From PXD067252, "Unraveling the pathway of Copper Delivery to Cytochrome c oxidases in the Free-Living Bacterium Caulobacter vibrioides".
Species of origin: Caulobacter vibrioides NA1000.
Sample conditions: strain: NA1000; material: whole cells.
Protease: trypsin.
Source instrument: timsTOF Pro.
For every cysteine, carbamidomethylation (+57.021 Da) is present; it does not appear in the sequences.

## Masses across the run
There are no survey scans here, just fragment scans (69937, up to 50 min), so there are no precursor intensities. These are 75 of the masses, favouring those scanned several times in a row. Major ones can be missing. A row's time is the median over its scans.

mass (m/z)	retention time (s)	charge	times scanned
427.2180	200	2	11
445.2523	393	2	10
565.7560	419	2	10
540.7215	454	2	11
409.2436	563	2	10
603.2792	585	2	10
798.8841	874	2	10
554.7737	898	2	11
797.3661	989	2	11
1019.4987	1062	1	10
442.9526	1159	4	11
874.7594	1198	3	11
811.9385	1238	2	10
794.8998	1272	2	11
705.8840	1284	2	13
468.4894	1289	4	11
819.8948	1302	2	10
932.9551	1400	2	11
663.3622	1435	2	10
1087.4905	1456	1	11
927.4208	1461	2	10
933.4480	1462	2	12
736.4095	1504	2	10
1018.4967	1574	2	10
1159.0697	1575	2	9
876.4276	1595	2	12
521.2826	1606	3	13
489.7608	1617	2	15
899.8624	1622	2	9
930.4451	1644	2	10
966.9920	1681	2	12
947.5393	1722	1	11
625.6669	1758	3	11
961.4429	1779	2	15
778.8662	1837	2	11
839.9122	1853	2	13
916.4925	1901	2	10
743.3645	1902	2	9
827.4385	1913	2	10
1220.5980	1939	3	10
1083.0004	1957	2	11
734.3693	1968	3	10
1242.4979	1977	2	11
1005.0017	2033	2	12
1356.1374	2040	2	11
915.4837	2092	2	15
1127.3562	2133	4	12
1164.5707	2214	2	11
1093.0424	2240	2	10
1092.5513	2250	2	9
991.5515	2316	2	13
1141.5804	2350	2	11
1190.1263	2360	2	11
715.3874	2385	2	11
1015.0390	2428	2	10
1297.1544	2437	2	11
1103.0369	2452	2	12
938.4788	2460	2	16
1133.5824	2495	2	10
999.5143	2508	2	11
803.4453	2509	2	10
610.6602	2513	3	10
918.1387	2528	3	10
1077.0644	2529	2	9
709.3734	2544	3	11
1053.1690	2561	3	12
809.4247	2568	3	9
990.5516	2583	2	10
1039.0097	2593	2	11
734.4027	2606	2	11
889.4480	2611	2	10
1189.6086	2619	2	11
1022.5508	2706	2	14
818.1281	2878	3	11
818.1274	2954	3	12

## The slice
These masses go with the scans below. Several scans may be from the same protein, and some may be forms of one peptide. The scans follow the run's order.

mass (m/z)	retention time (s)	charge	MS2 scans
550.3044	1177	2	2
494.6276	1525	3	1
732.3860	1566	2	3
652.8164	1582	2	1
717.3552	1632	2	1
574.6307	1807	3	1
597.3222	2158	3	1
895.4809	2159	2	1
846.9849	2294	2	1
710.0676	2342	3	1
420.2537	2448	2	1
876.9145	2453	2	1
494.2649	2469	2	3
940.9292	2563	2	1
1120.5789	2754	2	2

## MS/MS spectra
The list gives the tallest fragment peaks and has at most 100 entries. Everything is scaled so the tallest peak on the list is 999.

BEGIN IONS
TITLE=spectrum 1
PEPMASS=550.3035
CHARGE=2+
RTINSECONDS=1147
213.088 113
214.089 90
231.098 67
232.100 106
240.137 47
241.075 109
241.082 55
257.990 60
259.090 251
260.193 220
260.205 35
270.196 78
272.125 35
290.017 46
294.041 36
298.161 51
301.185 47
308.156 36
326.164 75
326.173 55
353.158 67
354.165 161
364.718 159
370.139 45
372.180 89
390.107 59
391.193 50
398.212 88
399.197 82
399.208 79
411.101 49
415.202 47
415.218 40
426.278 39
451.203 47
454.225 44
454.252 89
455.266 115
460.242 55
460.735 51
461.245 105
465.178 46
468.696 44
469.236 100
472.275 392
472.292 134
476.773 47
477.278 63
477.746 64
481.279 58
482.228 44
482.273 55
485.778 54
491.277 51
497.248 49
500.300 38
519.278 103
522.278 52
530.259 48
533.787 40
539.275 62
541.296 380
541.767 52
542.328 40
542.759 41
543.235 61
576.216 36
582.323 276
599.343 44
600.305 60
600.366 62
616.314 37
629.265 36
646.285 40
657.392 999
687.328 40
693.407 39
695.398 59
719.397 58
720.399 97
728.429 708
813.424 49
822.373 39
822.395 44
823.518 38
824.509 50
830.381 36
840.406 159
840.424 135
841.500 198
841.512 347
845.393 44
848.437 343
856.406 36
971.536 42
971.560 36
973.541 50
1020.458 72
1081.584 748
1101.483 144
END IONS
Proposed peptide: EEIAGKPDLK (very strong, 99%)
From: DUF3089 domain-containing protein (CCNA_01500, A0A0H3C6S2)
Fragment matches: [(657.392, "y6"), (728.429, "y7"), (472.275, "y4"), (541.296, "parent-H2O²⁺"), (841.512, "y8"), (259.090, "b2"), (260.193, "y2"), (354.165, "b3-H2O"), (364.718, "y7²⁺"), (840.406, "b8"), (213.088, "PD internal"), (372.180, "b3"), (231.098, "a2"), (600.366, "y5"), (241.082, "b2-H2O"), (485.778, "y9²⁺"), (476.773, "y9-H2O²⁺"), (482.228, "b5-H2O"), (822.395, "b8-H2O")]

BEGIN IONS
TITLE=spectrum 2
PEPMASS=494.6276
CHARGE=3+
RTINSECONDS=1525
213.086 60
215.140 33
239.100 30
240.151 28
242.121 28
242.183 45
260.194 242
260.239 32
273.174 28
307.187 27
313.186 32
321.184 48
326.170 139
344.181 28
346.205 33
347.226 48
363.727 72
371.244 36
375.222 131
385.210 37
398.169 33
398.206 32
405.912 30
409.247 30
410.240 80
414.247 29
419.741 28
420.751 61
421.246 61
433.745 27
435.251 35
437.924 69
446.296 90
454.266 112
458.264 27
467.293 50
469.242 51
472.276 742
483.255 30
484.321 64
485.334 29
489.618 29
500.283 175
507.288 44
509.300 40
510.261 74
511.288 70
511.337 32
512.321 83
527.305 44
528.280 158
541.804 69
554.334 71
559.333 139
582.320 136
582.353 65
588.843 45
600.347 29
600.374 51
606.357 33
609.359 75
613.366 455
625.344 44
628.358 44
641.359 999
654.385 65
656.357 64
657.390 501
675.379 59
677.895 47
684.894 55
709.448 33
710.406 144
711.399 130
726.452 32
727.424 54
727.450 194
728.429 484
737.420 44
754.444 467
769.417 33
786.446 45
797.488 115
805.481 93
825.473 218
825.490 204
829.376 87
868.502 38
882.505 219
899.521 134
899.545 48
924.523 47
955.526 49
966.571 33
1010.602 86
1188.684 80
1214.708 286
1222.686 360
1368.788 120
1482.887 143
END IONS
Against scan 1, the neutral mass is about 382.27 Da heavier. Shared peaks include scan 1's y2, y4, y5, y6 and y7. Shifted by that mass: scan 1's b2 to 641.359 (b5 here), b3 to 754.444 (b6 here), b8 to 1222.686 (b11 here).
Proposed peptide: LLREEIAGKPDLK (very strong, 99%)
From: DUF3089 domain-containing protein (CCNA_01500, A0A0H3C6S2)
Fragment matches: [(641.359, "b5"), (472.276, "y4"), (657.390, "y6"), (728.429, "y7"), (754.444, "b6"), (613.366, "a5"), (1222.686, "b11"), (260.194, "y2"), (882.505, "b8"), (825.490, "b7"), (528.280, "LREE internal"), (710.406, "y7-H2O"), (326.170, "PDL internal"), (375.222, "y3"), (711.399, "y7-NH3"), (1368.788, "y12"), (797.488, "a7"), (454.266, "y4-H2O"), (1010.602, "b9"), (512.321, "b4"), (554.334, "b10²⁺"), (582.353, "y5-H2O"), (484.321, "a4"), (213.086, "PD internal"), (684.894, "y12²⁺"), (600.374, "y5"), (321.184, "b5²⁺"), (628.358, "y11²⁺"), (737.420, "b6-NH3"), (398.206, "GKPD internal"), (726.452, "a6")]

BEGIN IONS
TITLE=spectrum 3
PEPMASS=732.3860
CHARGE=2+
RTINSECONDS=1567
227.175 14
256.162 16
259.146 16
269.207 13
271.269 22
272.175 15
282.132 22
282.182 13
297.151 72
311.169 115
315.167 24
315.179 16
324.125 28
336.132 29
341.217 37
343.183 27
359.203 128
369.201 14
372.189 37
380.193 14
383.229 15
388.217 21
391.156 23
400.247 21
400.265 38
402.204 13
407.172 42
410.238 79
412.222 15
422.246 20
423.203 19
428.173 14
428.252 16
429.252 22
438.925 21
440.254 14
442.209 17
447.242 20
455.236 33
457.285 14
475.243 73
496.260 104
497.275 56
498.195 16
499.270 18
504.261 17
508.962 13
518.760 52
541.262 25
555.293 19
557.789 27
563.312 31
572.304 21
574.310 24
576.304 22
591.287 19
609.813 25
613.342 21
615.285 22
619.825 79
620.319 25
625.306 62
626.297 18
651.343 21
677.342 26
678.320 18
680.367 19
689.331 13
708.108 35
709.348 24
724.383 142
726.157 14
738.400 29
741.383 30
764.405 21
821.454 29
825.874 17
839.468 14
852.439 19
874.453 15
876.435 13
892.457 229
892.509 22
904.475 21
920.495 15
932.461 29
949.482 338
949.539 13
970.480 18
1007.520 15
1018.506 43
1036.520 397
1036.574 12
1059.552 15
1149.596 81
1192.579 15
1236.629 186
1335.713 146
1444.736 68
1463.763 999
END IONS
Proposed peptide: GAVSLSGPGLEHSPR (very strong, 99%)
From: GMC family oxidoreductase (CCNA_01337, A0A0H3C713)
Fragment matches: [(1463.763, "parent"), (1036.520, "y10"), (949.482, "y9"), (892.457, "y8"), (1236.629, "y12"), (1335.713, "y13"), (359.203, "y3"), (496.260, "y4"), (1149.596, "y11"), (410.238, "b5-H2O"), (475.243, "y9²⁺"), (297.151, "b4-H2O"), (625.306, "y5"), (497.275, "b6-H2O"), (518.760, "y10²⁺"), (1018.506, "y10-H2O"), (738.400, "y6"), (821.454, "b10-H2O"), (932.461, "y9-NH3"), (609.813, "y12-H2O²⁺"), (315.167, "b4"), (651.343, "b8-H2O"), (572.304, "b7"), (428.252, "b5"), (272.175, "y2"), (874.453, "y8-H2O"), (1192.579, "b13"), (380.193, "LEH internal"), (839.468, "b10")]

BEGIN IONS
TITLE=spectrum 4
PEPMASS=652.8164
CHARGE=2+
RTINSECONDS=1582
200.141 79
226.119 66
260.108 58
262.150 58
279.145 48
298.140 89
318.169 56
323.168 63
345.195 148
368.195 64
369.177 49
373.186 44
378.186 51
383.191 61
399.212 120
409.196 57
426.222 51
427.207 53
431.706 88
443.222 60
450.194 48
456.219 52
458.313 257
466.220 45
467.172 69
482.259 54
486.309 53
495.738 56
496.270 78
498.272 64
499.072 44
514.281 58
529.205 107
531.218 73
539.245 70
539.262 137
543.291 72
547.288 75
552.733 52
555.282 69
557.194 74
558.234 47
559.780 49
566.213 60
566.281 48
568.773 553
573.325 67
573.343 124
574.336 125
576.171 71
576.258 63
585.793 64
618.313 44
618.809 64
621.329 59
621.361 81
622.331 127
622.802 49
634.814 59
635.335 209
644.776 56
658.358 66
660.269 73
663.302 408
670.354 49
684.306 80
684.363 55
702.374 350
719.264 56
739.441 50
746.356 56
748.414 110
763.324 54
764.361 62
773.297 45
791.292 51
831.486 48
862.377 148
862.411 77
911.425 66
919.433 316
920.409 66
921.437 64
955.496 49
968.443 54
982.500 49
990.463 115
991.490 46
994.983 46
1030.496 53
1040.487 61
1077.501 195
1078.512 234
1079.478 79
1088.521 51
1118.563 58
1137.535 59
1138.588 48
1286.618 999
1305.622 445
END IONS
Proposed peptide: QVSAGCEN(deam)GLLR (very strong, 99%)
From: DUF3089 domain-containing protein (CCNA_01500, A0A0H3C6S2)
Fragment matches: [(702.374, "y6"), (919.433, "y8"), (458.313, "y4"), (1078.512, "y10 isotope"), (1077.501, "y10"), (573.343, "y5"), (990.463, "y9"), (298.140, "b3-NH3"), (431.706, "y7²⁺"), (200.141, "a2"), (862.411, "y7"), (539.245, "y10²⁺"), (368.195, "b4-H2O"), (443.222, "b5"), (495.738, "y9²⁺"), (684.363, "y6-H2O"), (369.177, "b4-NH3")]

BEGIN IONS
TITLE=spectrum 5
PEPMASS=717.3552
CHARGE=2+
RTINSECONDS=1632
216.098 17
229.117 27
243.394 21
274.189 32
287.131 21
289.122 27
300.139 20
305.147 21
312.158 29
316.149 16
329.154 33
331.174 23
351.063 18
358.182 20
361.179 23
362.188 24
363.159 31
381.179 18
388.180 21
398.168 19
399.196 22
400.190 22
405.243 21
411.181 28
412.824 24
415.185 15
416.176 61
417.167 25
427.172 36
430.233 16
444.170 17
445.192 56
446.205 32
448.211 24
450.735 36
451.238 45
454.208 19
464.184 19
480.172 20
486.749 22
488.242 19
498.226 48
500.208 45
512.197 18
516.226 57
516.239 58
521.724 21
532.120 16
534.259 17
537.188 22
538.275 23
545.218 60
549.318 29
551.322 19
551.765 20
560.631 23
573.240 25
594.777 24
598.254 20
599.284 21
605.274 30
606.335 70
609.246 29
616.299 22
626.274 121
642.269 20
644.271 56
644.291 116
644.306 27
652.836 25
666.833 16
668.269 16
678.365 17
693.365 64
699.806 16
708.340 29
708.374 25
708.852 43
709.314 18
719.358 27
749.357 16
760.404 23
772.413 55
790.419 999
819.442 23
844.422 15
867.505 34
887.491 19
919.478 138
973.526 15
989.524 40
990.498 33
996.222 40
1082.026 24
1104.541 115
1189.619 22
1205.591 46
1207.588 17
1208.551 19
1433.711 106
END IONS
Proposed peptide: EVTDAQPSGFQVR (very strong, 99%)
From: Polyketide cyclase/dehydrase-family protein (CCNA_03814, A0A0H3CE58)
Fragment matches: [(790.419, "y7"), (626.274, "b6-H2O"), (644.291, "b6"), (1104.541, "y10"), (606.335, "y5"), (693.365, "y6"), (416.176, "TDAQ internal"), (516.226, "b5"), (445.192, "b4"), (772.413, "y7-H2O"), (498.226, "b5-H2O"), (1205.591, "y11"), (989.524, "y9"), (450.735, "y8-H2O²⁺"), (274.189, "y2"), (549.318, "y4"), (312.158, "b3-H2O"), (708.340, "parent-H2O²⁺"), (229.117, "b2"), (652.836, "y12²⁺"), (594.777, "y11-NH3²⁺"), (486.749, "y9-NH3²⁺"), (316.149, "VTD internal")]

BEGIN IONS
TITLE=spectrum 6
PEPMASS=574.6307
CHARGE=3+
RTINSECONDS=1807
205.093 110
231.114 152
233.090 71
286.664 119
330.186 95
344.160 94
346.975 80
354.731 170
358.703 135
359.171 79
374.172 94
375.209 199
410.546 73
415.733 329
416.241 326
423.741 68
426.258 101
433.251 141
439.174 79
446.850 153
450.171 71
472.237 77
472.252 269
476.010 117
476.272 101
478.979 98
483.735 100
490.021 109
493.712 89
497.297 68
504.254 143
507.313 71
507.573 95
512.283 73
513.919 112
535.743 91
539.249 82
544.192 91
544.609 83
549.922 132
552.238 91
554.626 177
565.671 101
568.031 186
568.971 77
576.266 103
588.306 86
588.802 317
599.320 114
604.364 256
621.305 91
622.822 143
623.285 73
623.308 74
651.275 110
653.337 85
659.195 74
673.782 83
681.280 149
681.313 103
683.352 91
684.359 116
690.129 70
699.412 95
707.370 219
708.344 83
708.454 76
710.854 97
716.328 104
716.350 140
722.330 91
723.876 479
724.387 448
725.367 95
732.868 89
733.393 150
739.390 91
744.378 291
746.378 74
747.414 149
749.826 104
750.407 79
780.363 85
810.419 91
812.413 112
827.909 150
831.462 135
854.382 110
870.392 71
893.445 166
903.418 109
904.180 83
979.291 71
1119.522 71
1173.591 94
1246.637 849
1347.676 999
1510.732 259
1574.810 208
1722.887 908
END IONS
Proposed peptide: FGAVTASVCNLRPSSR (strong, 90%)
From: GMC family oxidoreductase (CCNA_01337, A0A0H3C713)
Fragment matches: [(1347.676, "y12"), (1246.637, "y11"), (723.876, "y13²⁺"), (1574.810, "y15"), (375.209, "b4"), (733.393, "b8"), (205.093, "b2"), (588.306, "y10²⁺")]

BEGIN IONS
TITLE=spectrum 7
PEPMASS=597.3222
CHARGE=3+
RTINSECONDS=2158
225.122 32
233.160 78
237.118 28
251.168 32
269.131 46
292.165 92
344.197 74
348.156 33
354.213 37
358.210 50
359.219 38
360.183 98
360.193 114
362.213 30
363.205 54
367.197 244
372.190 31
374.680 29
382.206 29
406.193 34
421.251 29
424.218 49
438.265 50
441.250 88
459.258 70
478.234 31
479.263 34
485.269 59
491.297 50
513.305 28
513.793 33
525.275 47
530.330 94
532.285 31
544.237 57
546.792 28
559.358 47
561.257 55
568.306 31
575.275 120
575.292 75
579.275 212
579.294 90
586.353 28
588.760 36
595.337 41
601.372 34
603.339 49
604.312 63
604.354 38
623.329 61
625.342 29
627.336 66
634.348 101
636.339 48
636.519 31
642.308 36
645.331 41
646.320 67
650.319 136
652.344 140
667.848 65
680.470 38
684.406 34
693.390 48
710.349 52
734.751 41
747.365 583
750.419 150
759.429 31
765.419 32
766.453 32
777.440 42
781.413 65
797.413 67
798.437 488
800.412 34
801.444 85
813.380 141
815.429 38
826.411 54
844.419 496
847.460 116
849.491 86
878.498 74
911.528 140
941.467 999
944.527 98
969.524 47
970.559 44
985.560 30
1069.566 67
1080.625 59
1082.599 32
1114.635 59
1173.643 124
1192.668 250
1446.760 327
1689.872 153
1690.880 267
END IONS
Proposed peptide: VPFLTYKPPPAPDYGK (very strong, 99%)
From: DUF3089 domain-containing protein (CCNA_01500, A0A0H3C6S2)
Fragment matches: [(941.467, "y9"), (747.365, "y7"), (844.419, "y8"), (1446.760, "y13"), (1690.880, "y15"), (367.197, "y3"), (579.275, "y5"), (750.419, "PFLTYK internal"), (650.319, "y6"), (292.165, "YK internal"), (849.491, "b7"), (344.197, "b3"), (459.258, "PFLT internal"), (797.413, "y14²⁺"), (1069.566, "y10"), (544.237, "PAPDY internal"), (363.205, "PPPA internal"), (826.411, "y8-H2O"), (358.210, "PFL internal")]

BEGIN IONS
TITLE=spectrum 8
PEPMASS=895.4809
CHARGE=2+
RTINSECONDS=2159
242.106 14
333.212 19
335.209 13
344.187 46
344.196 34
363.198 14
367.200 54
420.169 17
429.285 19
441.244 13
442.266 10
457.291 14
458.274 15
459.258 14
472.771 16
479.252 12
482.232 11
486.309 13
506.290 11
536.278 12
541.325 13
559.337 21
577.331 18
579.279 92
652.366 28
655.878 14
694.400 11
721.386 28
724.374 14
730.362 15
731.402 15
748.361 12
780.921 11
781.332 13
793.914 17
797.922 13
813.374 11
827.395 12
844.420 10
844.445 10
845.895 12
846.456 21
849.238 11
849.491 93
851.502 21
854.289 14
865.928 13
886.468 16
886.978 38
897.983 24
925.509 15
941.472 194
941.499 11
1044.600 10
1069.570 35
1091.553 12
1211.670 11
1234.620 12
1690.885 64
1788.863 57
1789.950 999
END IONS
Same neutral mass as scan 7, at another charge and at about the same time. The peaks in common include that scan's b3, b7, y3, y5, y8, y9, y10 and y15.
Proposed peptide: VPFLTYKPPPAPDYGK (very strong, 99%)
From: DUF3089 domain-containing protein (CCNA_01500, A0A0H3C6S2)
Fragment matches: [(1789.950, "parent"), (941.472, "y9"), (849.491, "b7"), (579.279, "y5"), (1690.885, "y15"), (367.200, "y3"), (886.978, "parent-NH3²⁺"), (1069.570, "y10"), (344.196, "b3"), (721.386, "b6"), (793.914, "b14²⁺"), (886.468, "parent-H2O²⁺"), (459.258, "PFLT internal"), (827.395, "y8-NH3"), (482.232, "y4"), (1211.670, "b11"), (844.420, "y8")]

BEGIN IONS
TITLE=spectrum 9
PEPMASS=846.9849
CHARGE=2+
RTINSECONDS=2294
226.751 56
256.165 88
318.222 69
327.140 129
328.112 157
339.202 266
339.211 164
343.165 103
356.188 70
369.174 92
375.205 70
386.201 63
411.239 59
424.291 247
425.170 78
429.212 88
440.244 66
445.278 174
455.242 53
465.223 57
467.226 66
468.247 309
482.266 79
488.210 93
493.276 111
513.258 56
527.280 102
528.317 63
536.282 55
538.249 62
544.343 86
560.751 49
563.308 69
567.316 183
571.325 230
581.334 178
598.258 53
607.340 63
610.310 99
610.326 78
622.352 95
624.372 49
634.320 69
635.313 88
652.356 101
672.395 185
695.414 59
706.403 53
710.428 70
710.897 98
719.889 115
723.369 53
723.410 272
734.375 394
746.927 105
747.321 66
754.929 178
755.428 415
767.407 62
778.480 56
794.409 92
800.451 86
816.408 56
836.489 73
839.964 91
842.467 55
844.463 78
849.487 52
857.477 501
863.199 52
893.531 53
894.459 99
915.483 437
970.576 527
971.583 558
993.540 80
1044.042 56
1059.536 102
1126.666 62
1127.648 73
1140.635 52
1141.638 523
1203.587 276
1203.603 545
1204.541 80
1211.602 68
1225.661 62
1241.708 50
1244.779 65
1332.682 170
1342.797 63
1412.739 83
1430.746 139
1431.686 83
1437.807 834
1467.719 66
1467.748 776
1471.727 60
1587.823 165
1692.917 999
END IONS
Proposed peptide: LAAPVDGVLGQQVQGLK (very strong, 99%)
From: Polyketide cyclase/dehydrase-family protein (CCNA_03814, A0A0H3CE58)
Fragment matches: [(1437.807, "y14"), (971.583, "y9 isotope"), (970.576, "y9"), (857.477, "y8"), (468.247, "PVDGV internal"), (723.410, "b8"), (339.202, "AAPV internal"), (672.395, "y6"), (567.316, "b6"), (581.334, "PVDGVL internal"), (754.929, "y15²⁺"), (445.278, "y4"), (710.897, "y14-NH3²⁺"), (256.165, "b3"), (544.343, "y5"), (800.451, "y7"), (836.489, "b9"), (1126.666, "y11"), (695.414, "a8"), (1241.708, "y12")]

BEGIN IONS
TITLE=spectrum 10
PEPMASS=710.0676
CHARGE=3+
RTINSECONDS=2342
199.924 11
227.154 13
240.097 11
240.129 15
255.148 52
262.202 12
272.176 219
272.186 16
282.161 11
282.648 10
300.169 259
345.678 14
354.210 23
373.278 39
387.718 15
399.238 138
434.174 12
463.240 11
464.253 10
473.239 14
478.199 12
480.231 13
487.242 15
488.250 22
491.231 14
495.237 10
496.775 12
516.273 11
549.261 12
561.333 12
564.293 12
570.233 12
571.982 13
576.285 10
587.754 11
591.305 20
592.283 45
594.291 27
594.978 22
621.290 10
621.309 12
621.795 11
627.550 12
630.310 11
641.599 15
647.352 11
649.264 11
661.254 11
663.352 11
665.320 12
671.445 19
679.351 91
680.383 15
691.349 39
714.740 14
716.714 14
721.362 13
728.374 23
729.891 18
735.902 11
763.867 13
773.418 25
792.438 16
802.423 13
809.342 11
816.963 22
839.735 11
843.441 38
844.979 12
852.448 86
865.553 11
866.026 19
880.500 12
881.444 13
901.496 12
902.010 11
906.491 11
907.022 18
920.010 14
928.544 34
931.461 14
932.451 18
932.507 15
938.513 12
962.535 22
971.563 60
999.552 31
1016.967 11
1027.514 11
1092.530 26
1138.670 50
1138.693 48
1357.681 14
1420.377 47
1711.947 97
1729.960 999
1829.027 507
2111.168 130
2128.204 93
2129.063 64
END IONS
Proposed peptide: WIVPAANHTPIEQQAVLLK (strong, 90%)
From: Molybdate-binding protein (CCNA_00331, A0A0H3C4A9)
Fragment matches: [(1729.960, "y16"), (1829.027, "y17"), (300.169, "b2"), (272.176, "a2"), (399.238, "b3"), (1711.947, "y16-H2O"), (2128.204, "parent"), (971.563, "y18²⁺"), (1138.693, "y10"), (592.283, "PAANHT internal"), (373.278, "y3"), (928.544, "y8"), (816.963, "y15²⁺"), (671.445, "y6"), (487.242, "b9-NH3²⁺"), (680.383, "y12-NH3²⁺"), (561.333, "y10-NH3²⁺"), (282.161, "b2-H2O"), (906.491, "y17-NH3²⁺")]

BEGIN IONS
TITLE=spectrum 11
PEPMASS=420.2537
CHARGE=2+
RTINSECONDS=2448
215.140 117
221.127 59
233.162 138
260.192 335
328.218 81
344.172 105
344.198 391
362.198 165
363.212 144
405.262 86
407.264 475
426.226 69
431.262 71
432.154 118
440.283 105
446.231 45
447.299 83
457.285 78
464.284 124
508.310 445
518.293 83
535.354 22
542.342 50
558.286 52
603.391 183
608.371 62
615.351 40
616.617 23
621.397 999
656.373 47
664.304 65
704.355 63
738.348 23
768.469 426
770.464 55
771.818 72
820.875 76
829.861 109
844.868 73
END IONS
Proposed peptide: AFLTFLK (very strong, 99%)
From: Molybdate-binding protein (CCNA_00331, A0A0H3C4A9)
Fragment matches: [(621.397, "y5"), (407.264, "y3"), (508.310, "y4"), (768.469, "y6"), (260.192, "y2"), (603.391, "y5-H2O"), (215.140, "LT internal")]

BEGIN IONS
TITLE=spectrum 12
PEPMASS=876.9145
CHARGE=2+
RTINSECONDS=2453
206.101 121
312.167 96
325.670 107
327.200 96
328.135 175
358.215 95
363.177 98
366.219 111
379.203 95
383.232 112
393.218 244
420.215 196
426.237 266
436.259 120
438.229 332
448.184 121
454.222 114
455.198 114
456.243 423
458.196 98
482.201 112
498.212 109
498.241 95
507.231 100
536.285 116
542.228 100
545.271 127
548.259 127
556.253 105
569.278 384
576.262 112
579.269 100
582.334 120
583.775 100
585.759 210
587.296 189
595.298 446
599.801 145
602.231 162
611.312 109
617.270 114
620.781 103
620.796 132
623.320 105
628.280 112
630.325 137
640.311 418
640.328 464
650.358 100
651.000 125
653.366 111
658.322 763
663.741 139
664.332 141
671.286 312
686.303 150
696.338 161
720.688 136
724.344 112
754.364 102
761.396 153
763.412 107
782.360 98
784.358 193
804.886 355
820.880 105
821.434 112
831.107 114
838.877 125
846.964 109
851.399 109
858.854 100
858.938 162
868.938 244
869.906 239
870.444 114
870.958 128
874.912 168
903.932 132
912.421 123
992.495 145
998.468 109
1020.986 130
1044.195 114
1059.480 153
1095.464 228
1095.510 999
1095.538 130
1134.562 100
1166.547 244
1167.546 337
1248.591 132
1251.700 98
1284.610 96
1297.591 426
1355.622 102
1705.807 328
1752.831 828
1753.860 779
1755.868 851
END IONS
Proposed peptide: SGPLTMAPSQLGMFCR (strong, 90%)
From: GMC family oxidoreductase (CCNA_01337, A0A0H3C713)
Fragment matches: [(1095.510, "y9"), (1752.831, "parent"), (658.322, "b7"), (1297.591, "y11"), (456.243, "b5"), (640.311, "b7-H2O"), (569.278, "b6-H2O"), (804.886, "y14²⁺"), (1167.546, "y10 isotope"), (438.229, "b5-H2O"), (426.237, "PSQL internal"), (1166.547, "y10"), (587.296, "b6"), (548.259, "y9²⁺"), (998.468, "y8"), (583.775, "y10²⁺")]

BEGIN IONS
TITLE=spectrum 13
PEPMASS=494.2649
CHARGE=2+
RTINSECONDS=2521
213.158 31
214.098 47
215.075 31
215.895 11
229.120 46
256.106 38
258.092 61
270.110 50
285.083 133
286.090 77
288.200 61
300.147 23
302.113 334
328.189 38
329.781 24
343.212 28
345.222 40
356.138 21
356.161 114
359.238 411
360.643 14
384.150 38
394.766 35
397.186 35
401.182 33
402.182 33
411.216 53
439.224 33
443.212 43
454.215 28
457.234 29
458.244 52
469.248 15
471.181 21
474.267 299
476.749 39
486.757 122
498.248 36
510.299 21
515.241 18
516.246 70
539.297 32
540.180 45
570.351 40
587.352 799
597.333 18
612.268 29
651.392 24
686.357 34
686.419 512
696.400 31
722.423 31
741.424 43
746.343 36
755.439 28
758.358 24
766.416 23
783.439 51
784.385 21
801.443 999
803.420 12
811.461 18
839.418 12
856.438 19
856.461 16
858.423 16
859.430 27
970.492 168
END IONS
Proposed peptide: WDVLDAIR (very strong, 99%)
From: GMC family oxidoreductase (CCNA_01337, A0A0H3C713)
Fragment matches: [(801.443, "y7"), (587.352, "y5"), (686.419, "y6"), (359.238, "y3"), (302.113, "b2"), (474.267, "y4"), (288.200, "y2"), (783.439, "y7-H2O"), (229.120, "y4-NH3²⁺"), (443.212, "DVLD internal"), (401.182, "b3"), (213.158, "VL internal"), (457.234, "y4-NH3")]

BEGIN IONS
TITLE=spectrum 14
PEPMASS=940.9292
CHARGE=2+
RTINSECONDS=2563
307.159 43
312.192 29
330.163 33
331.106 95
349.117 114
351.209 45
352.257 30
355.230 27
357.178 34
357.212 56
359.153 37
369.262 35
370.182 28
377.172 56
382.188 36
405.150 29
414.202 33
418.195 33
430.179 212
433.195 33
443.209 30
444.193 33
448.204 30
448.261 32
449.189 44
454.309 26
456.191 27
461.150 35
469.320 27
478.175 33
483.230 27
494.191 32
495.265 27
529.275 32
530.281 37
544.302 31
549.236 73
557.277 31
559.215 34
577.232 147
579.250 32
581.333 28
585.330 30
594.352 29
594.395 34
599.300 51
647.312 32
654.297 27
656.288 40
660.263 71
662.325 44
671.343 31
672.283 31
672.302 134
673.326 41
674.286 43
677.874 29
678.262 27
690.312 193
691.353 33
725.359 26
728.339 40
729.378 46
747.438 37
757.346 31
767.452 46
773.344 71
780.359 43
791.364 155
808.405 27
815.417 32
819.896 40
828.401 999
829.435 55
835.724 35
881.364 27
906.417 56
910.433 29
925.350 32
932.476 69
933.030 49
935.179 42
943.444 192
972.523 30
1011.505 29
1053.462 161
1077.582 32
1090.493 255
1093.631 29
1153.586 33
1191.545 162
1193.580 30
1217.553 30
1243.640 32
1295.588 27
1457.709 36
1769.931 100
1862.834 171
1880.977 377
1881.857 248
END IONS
Proposed peptide: SCTVELTFDPPWDASR (strong, 90%)
From: FeS assembly SUF system protein (CCNA_01935, A0A0H3C9H0)
Fragment matches: [(828.401, "y7"), (1090.493, "y9"), (430.179, "b4-H2O"), (690.312, "b6"), (943.444, "y8"), (1191.545, "y10"), (1053.462, "b9"), (791.364, "b7"), (577.232, "b5"), (672.302, "b6-H2O"), (349.117, "b3"), (331.106, "b3-H2O"), (549.236, "a5"), (773.344, "b7-H2O"), (559.215, "b5-H2O"), (808.405, "y14-H2O²⁺")]

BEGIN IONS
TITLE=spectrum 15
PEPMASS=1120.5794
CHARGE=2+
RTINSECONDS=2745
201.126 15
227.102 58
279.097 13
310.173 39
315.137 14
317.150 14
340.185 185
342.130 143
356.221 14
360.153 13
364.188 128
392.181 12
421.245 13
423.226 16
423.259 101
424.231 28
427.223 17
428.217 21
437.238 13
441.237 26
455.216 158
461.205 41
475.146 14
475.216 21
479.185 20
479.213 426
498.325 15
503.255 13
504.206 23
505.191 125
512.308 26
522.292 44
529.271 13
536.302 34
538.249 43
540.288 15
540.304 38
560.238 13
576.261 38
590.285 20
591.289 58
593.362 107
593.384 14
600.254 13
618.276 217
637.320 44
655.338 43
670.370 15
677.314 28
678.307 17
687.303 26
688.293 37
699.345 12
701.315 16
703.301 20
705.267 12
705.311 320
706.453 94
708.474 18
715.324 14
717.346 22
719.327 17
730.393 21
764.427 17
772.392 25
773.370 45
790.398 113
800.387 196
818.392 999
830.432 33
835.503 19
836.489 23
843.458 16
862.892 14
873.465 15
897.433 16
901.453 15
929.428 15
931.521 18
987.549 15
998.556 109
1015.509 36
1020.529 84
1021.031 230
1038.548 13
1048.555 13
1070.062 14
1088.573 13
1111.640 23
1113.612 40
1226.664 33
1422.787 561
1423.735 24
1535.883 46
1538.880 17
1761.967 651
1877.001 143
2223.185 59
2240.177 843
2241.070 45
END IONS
Proposed peptide: TVYDPEIPVDIYELGLIYK (strong, 90%)
From: FeS assembly SUF system protein (CCNA_01935, A0A0H3C9H0)
Fragment matches: [(818.392, "b7"), (2240.177, "parent"), (1761.967, "y15"), (1422.787, "y12"), (479.213, "b4"), (705.311, "b6"), (800.387, "b7-H2O"), (340.185, "PEI internal"), (455.216, "DPEI internal"), (1877.001, "y16"), (342.130, "DPE internal"), (364.188, "b3"), (505.191, "YDPE internal"), (790.398, "a7"), (998.556, "y8"), (593.362, "y5"), (423.259, "y3"), (706.453, "y6"), (1020.529, "y17²⁺"), (227.102, "PE internal"), (1535.883, "y13"), (461.205, "b4-H2O"), (310.173, "y2"), (576.261, "b5"), (1226.664, "y10"), (677.314, "a6"), (687.303, "b6-H2O"), (1111.640, "y9"), (717.346, "PVDIYE internal"), (475.216, "VYDP internal"), (835.503, "y7"), (897.433, "b8-H2O"), (201.126, "b2"), (1070.062, "y18²⁺"), (279.097, "YD internal"), (437.238, "PEIP internal"), (392.181, "DIY internal")]

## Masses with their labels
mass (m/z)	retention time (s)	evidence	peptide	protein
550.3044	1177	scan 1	EEIAGKPDLK	DUF3089 domain-containing protein (A0A0H3C6S2)
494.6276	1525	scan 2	LLREEIAGKPDLK	DUF3089 domain-containing protein (A0A0H3C6S2)
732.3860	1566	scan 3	GAVSLSGPGLEHSPR	GMC family oxidoreductase (A0A0H3C713)
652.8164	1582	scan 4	QVSAGCEN(deam)GLLR	DUF3089 domain-containing protein (A0A0H3C6S2)
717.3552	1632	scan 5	EVTDAQPSGFQVR	Polyketide cyclase/dehydrase-family protein (A0A0H3CE58)
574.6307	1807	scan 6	FGAVTASVCNLRPSSR	GMC family oxidoreductase (A0A0H3C713)
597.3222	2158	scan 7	VPFLTYKPPPAPDYGK	DUF3089 domain-containing protein (A0A0H3C6S2)
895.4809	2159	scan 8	VPFLTYKPPPAPDYGK	DUF3089 domain-containing protein (A0A0H3C6S2)
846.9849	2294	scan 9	LAAPVDGVLGQQVQGLK	Polyketide cyclase/dehydrase-family protein (A0A0H3CE58)
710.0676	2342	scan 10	WIVPAANHTPIEQQAVLLK	Molybdate-binding protein (A0A0H3C4A9)
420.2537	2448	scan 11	AFLTFLK	Molybdate-binding protein (A0A0H3C4A9)
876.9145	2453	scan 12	SGPLTMAPSQLGMFCR	GMC family oxidoreductase (A0A0H3C713)
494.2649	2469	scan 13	WDVLDAIR	GMC family oxidoreductase (A0A0H3C713)
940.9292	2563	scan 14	SCTVELTFDPPWDASR	FeS assembly SUF system protein (A0A0H3C9H0)
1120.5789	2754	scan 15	TVYDPEIPVDIYELGLIYK	FeS assembly SUF system protein (A0A0H3C9H0)

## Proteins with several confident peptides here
- Scans 1, 2, 4, 7 and 8: 4 peptides of DUF3089 domain-containing protein (CCNA_01500, A0A0H3C6S2). These scans cover residues 43-58, 189-201 and 316-327 of its 384 residues.
- Scans 3, 6, 12 and 13: 4 peptides of GMC family oxidoreductase (CCNA_01337, A0A0H3C713). These scans cover residues 159-166, 337-352 and 381-411 of its 540 residues.
- Scans 5 and 9: 2 peptides of Polyketide cyclase/dehydrase-family protein (CCNA_03814, A0A0H3CE58). These scans cover residues 21-33 and 151-167 of its 173 residues.
- Scans 10 and 11: 2 peptides of Molybdate-binding protein (CCNA_00331, A0A0H3C4A9). These scans cover residues 202-220 and 230-236 of its 252 residues.
- Scans 14 and 15: 2 peptides of FeS assembly SUF system protein (CCNA_01935, A0A0H3C9H0). These scans cover residues 31-49 and 91-106 of its 118 residues.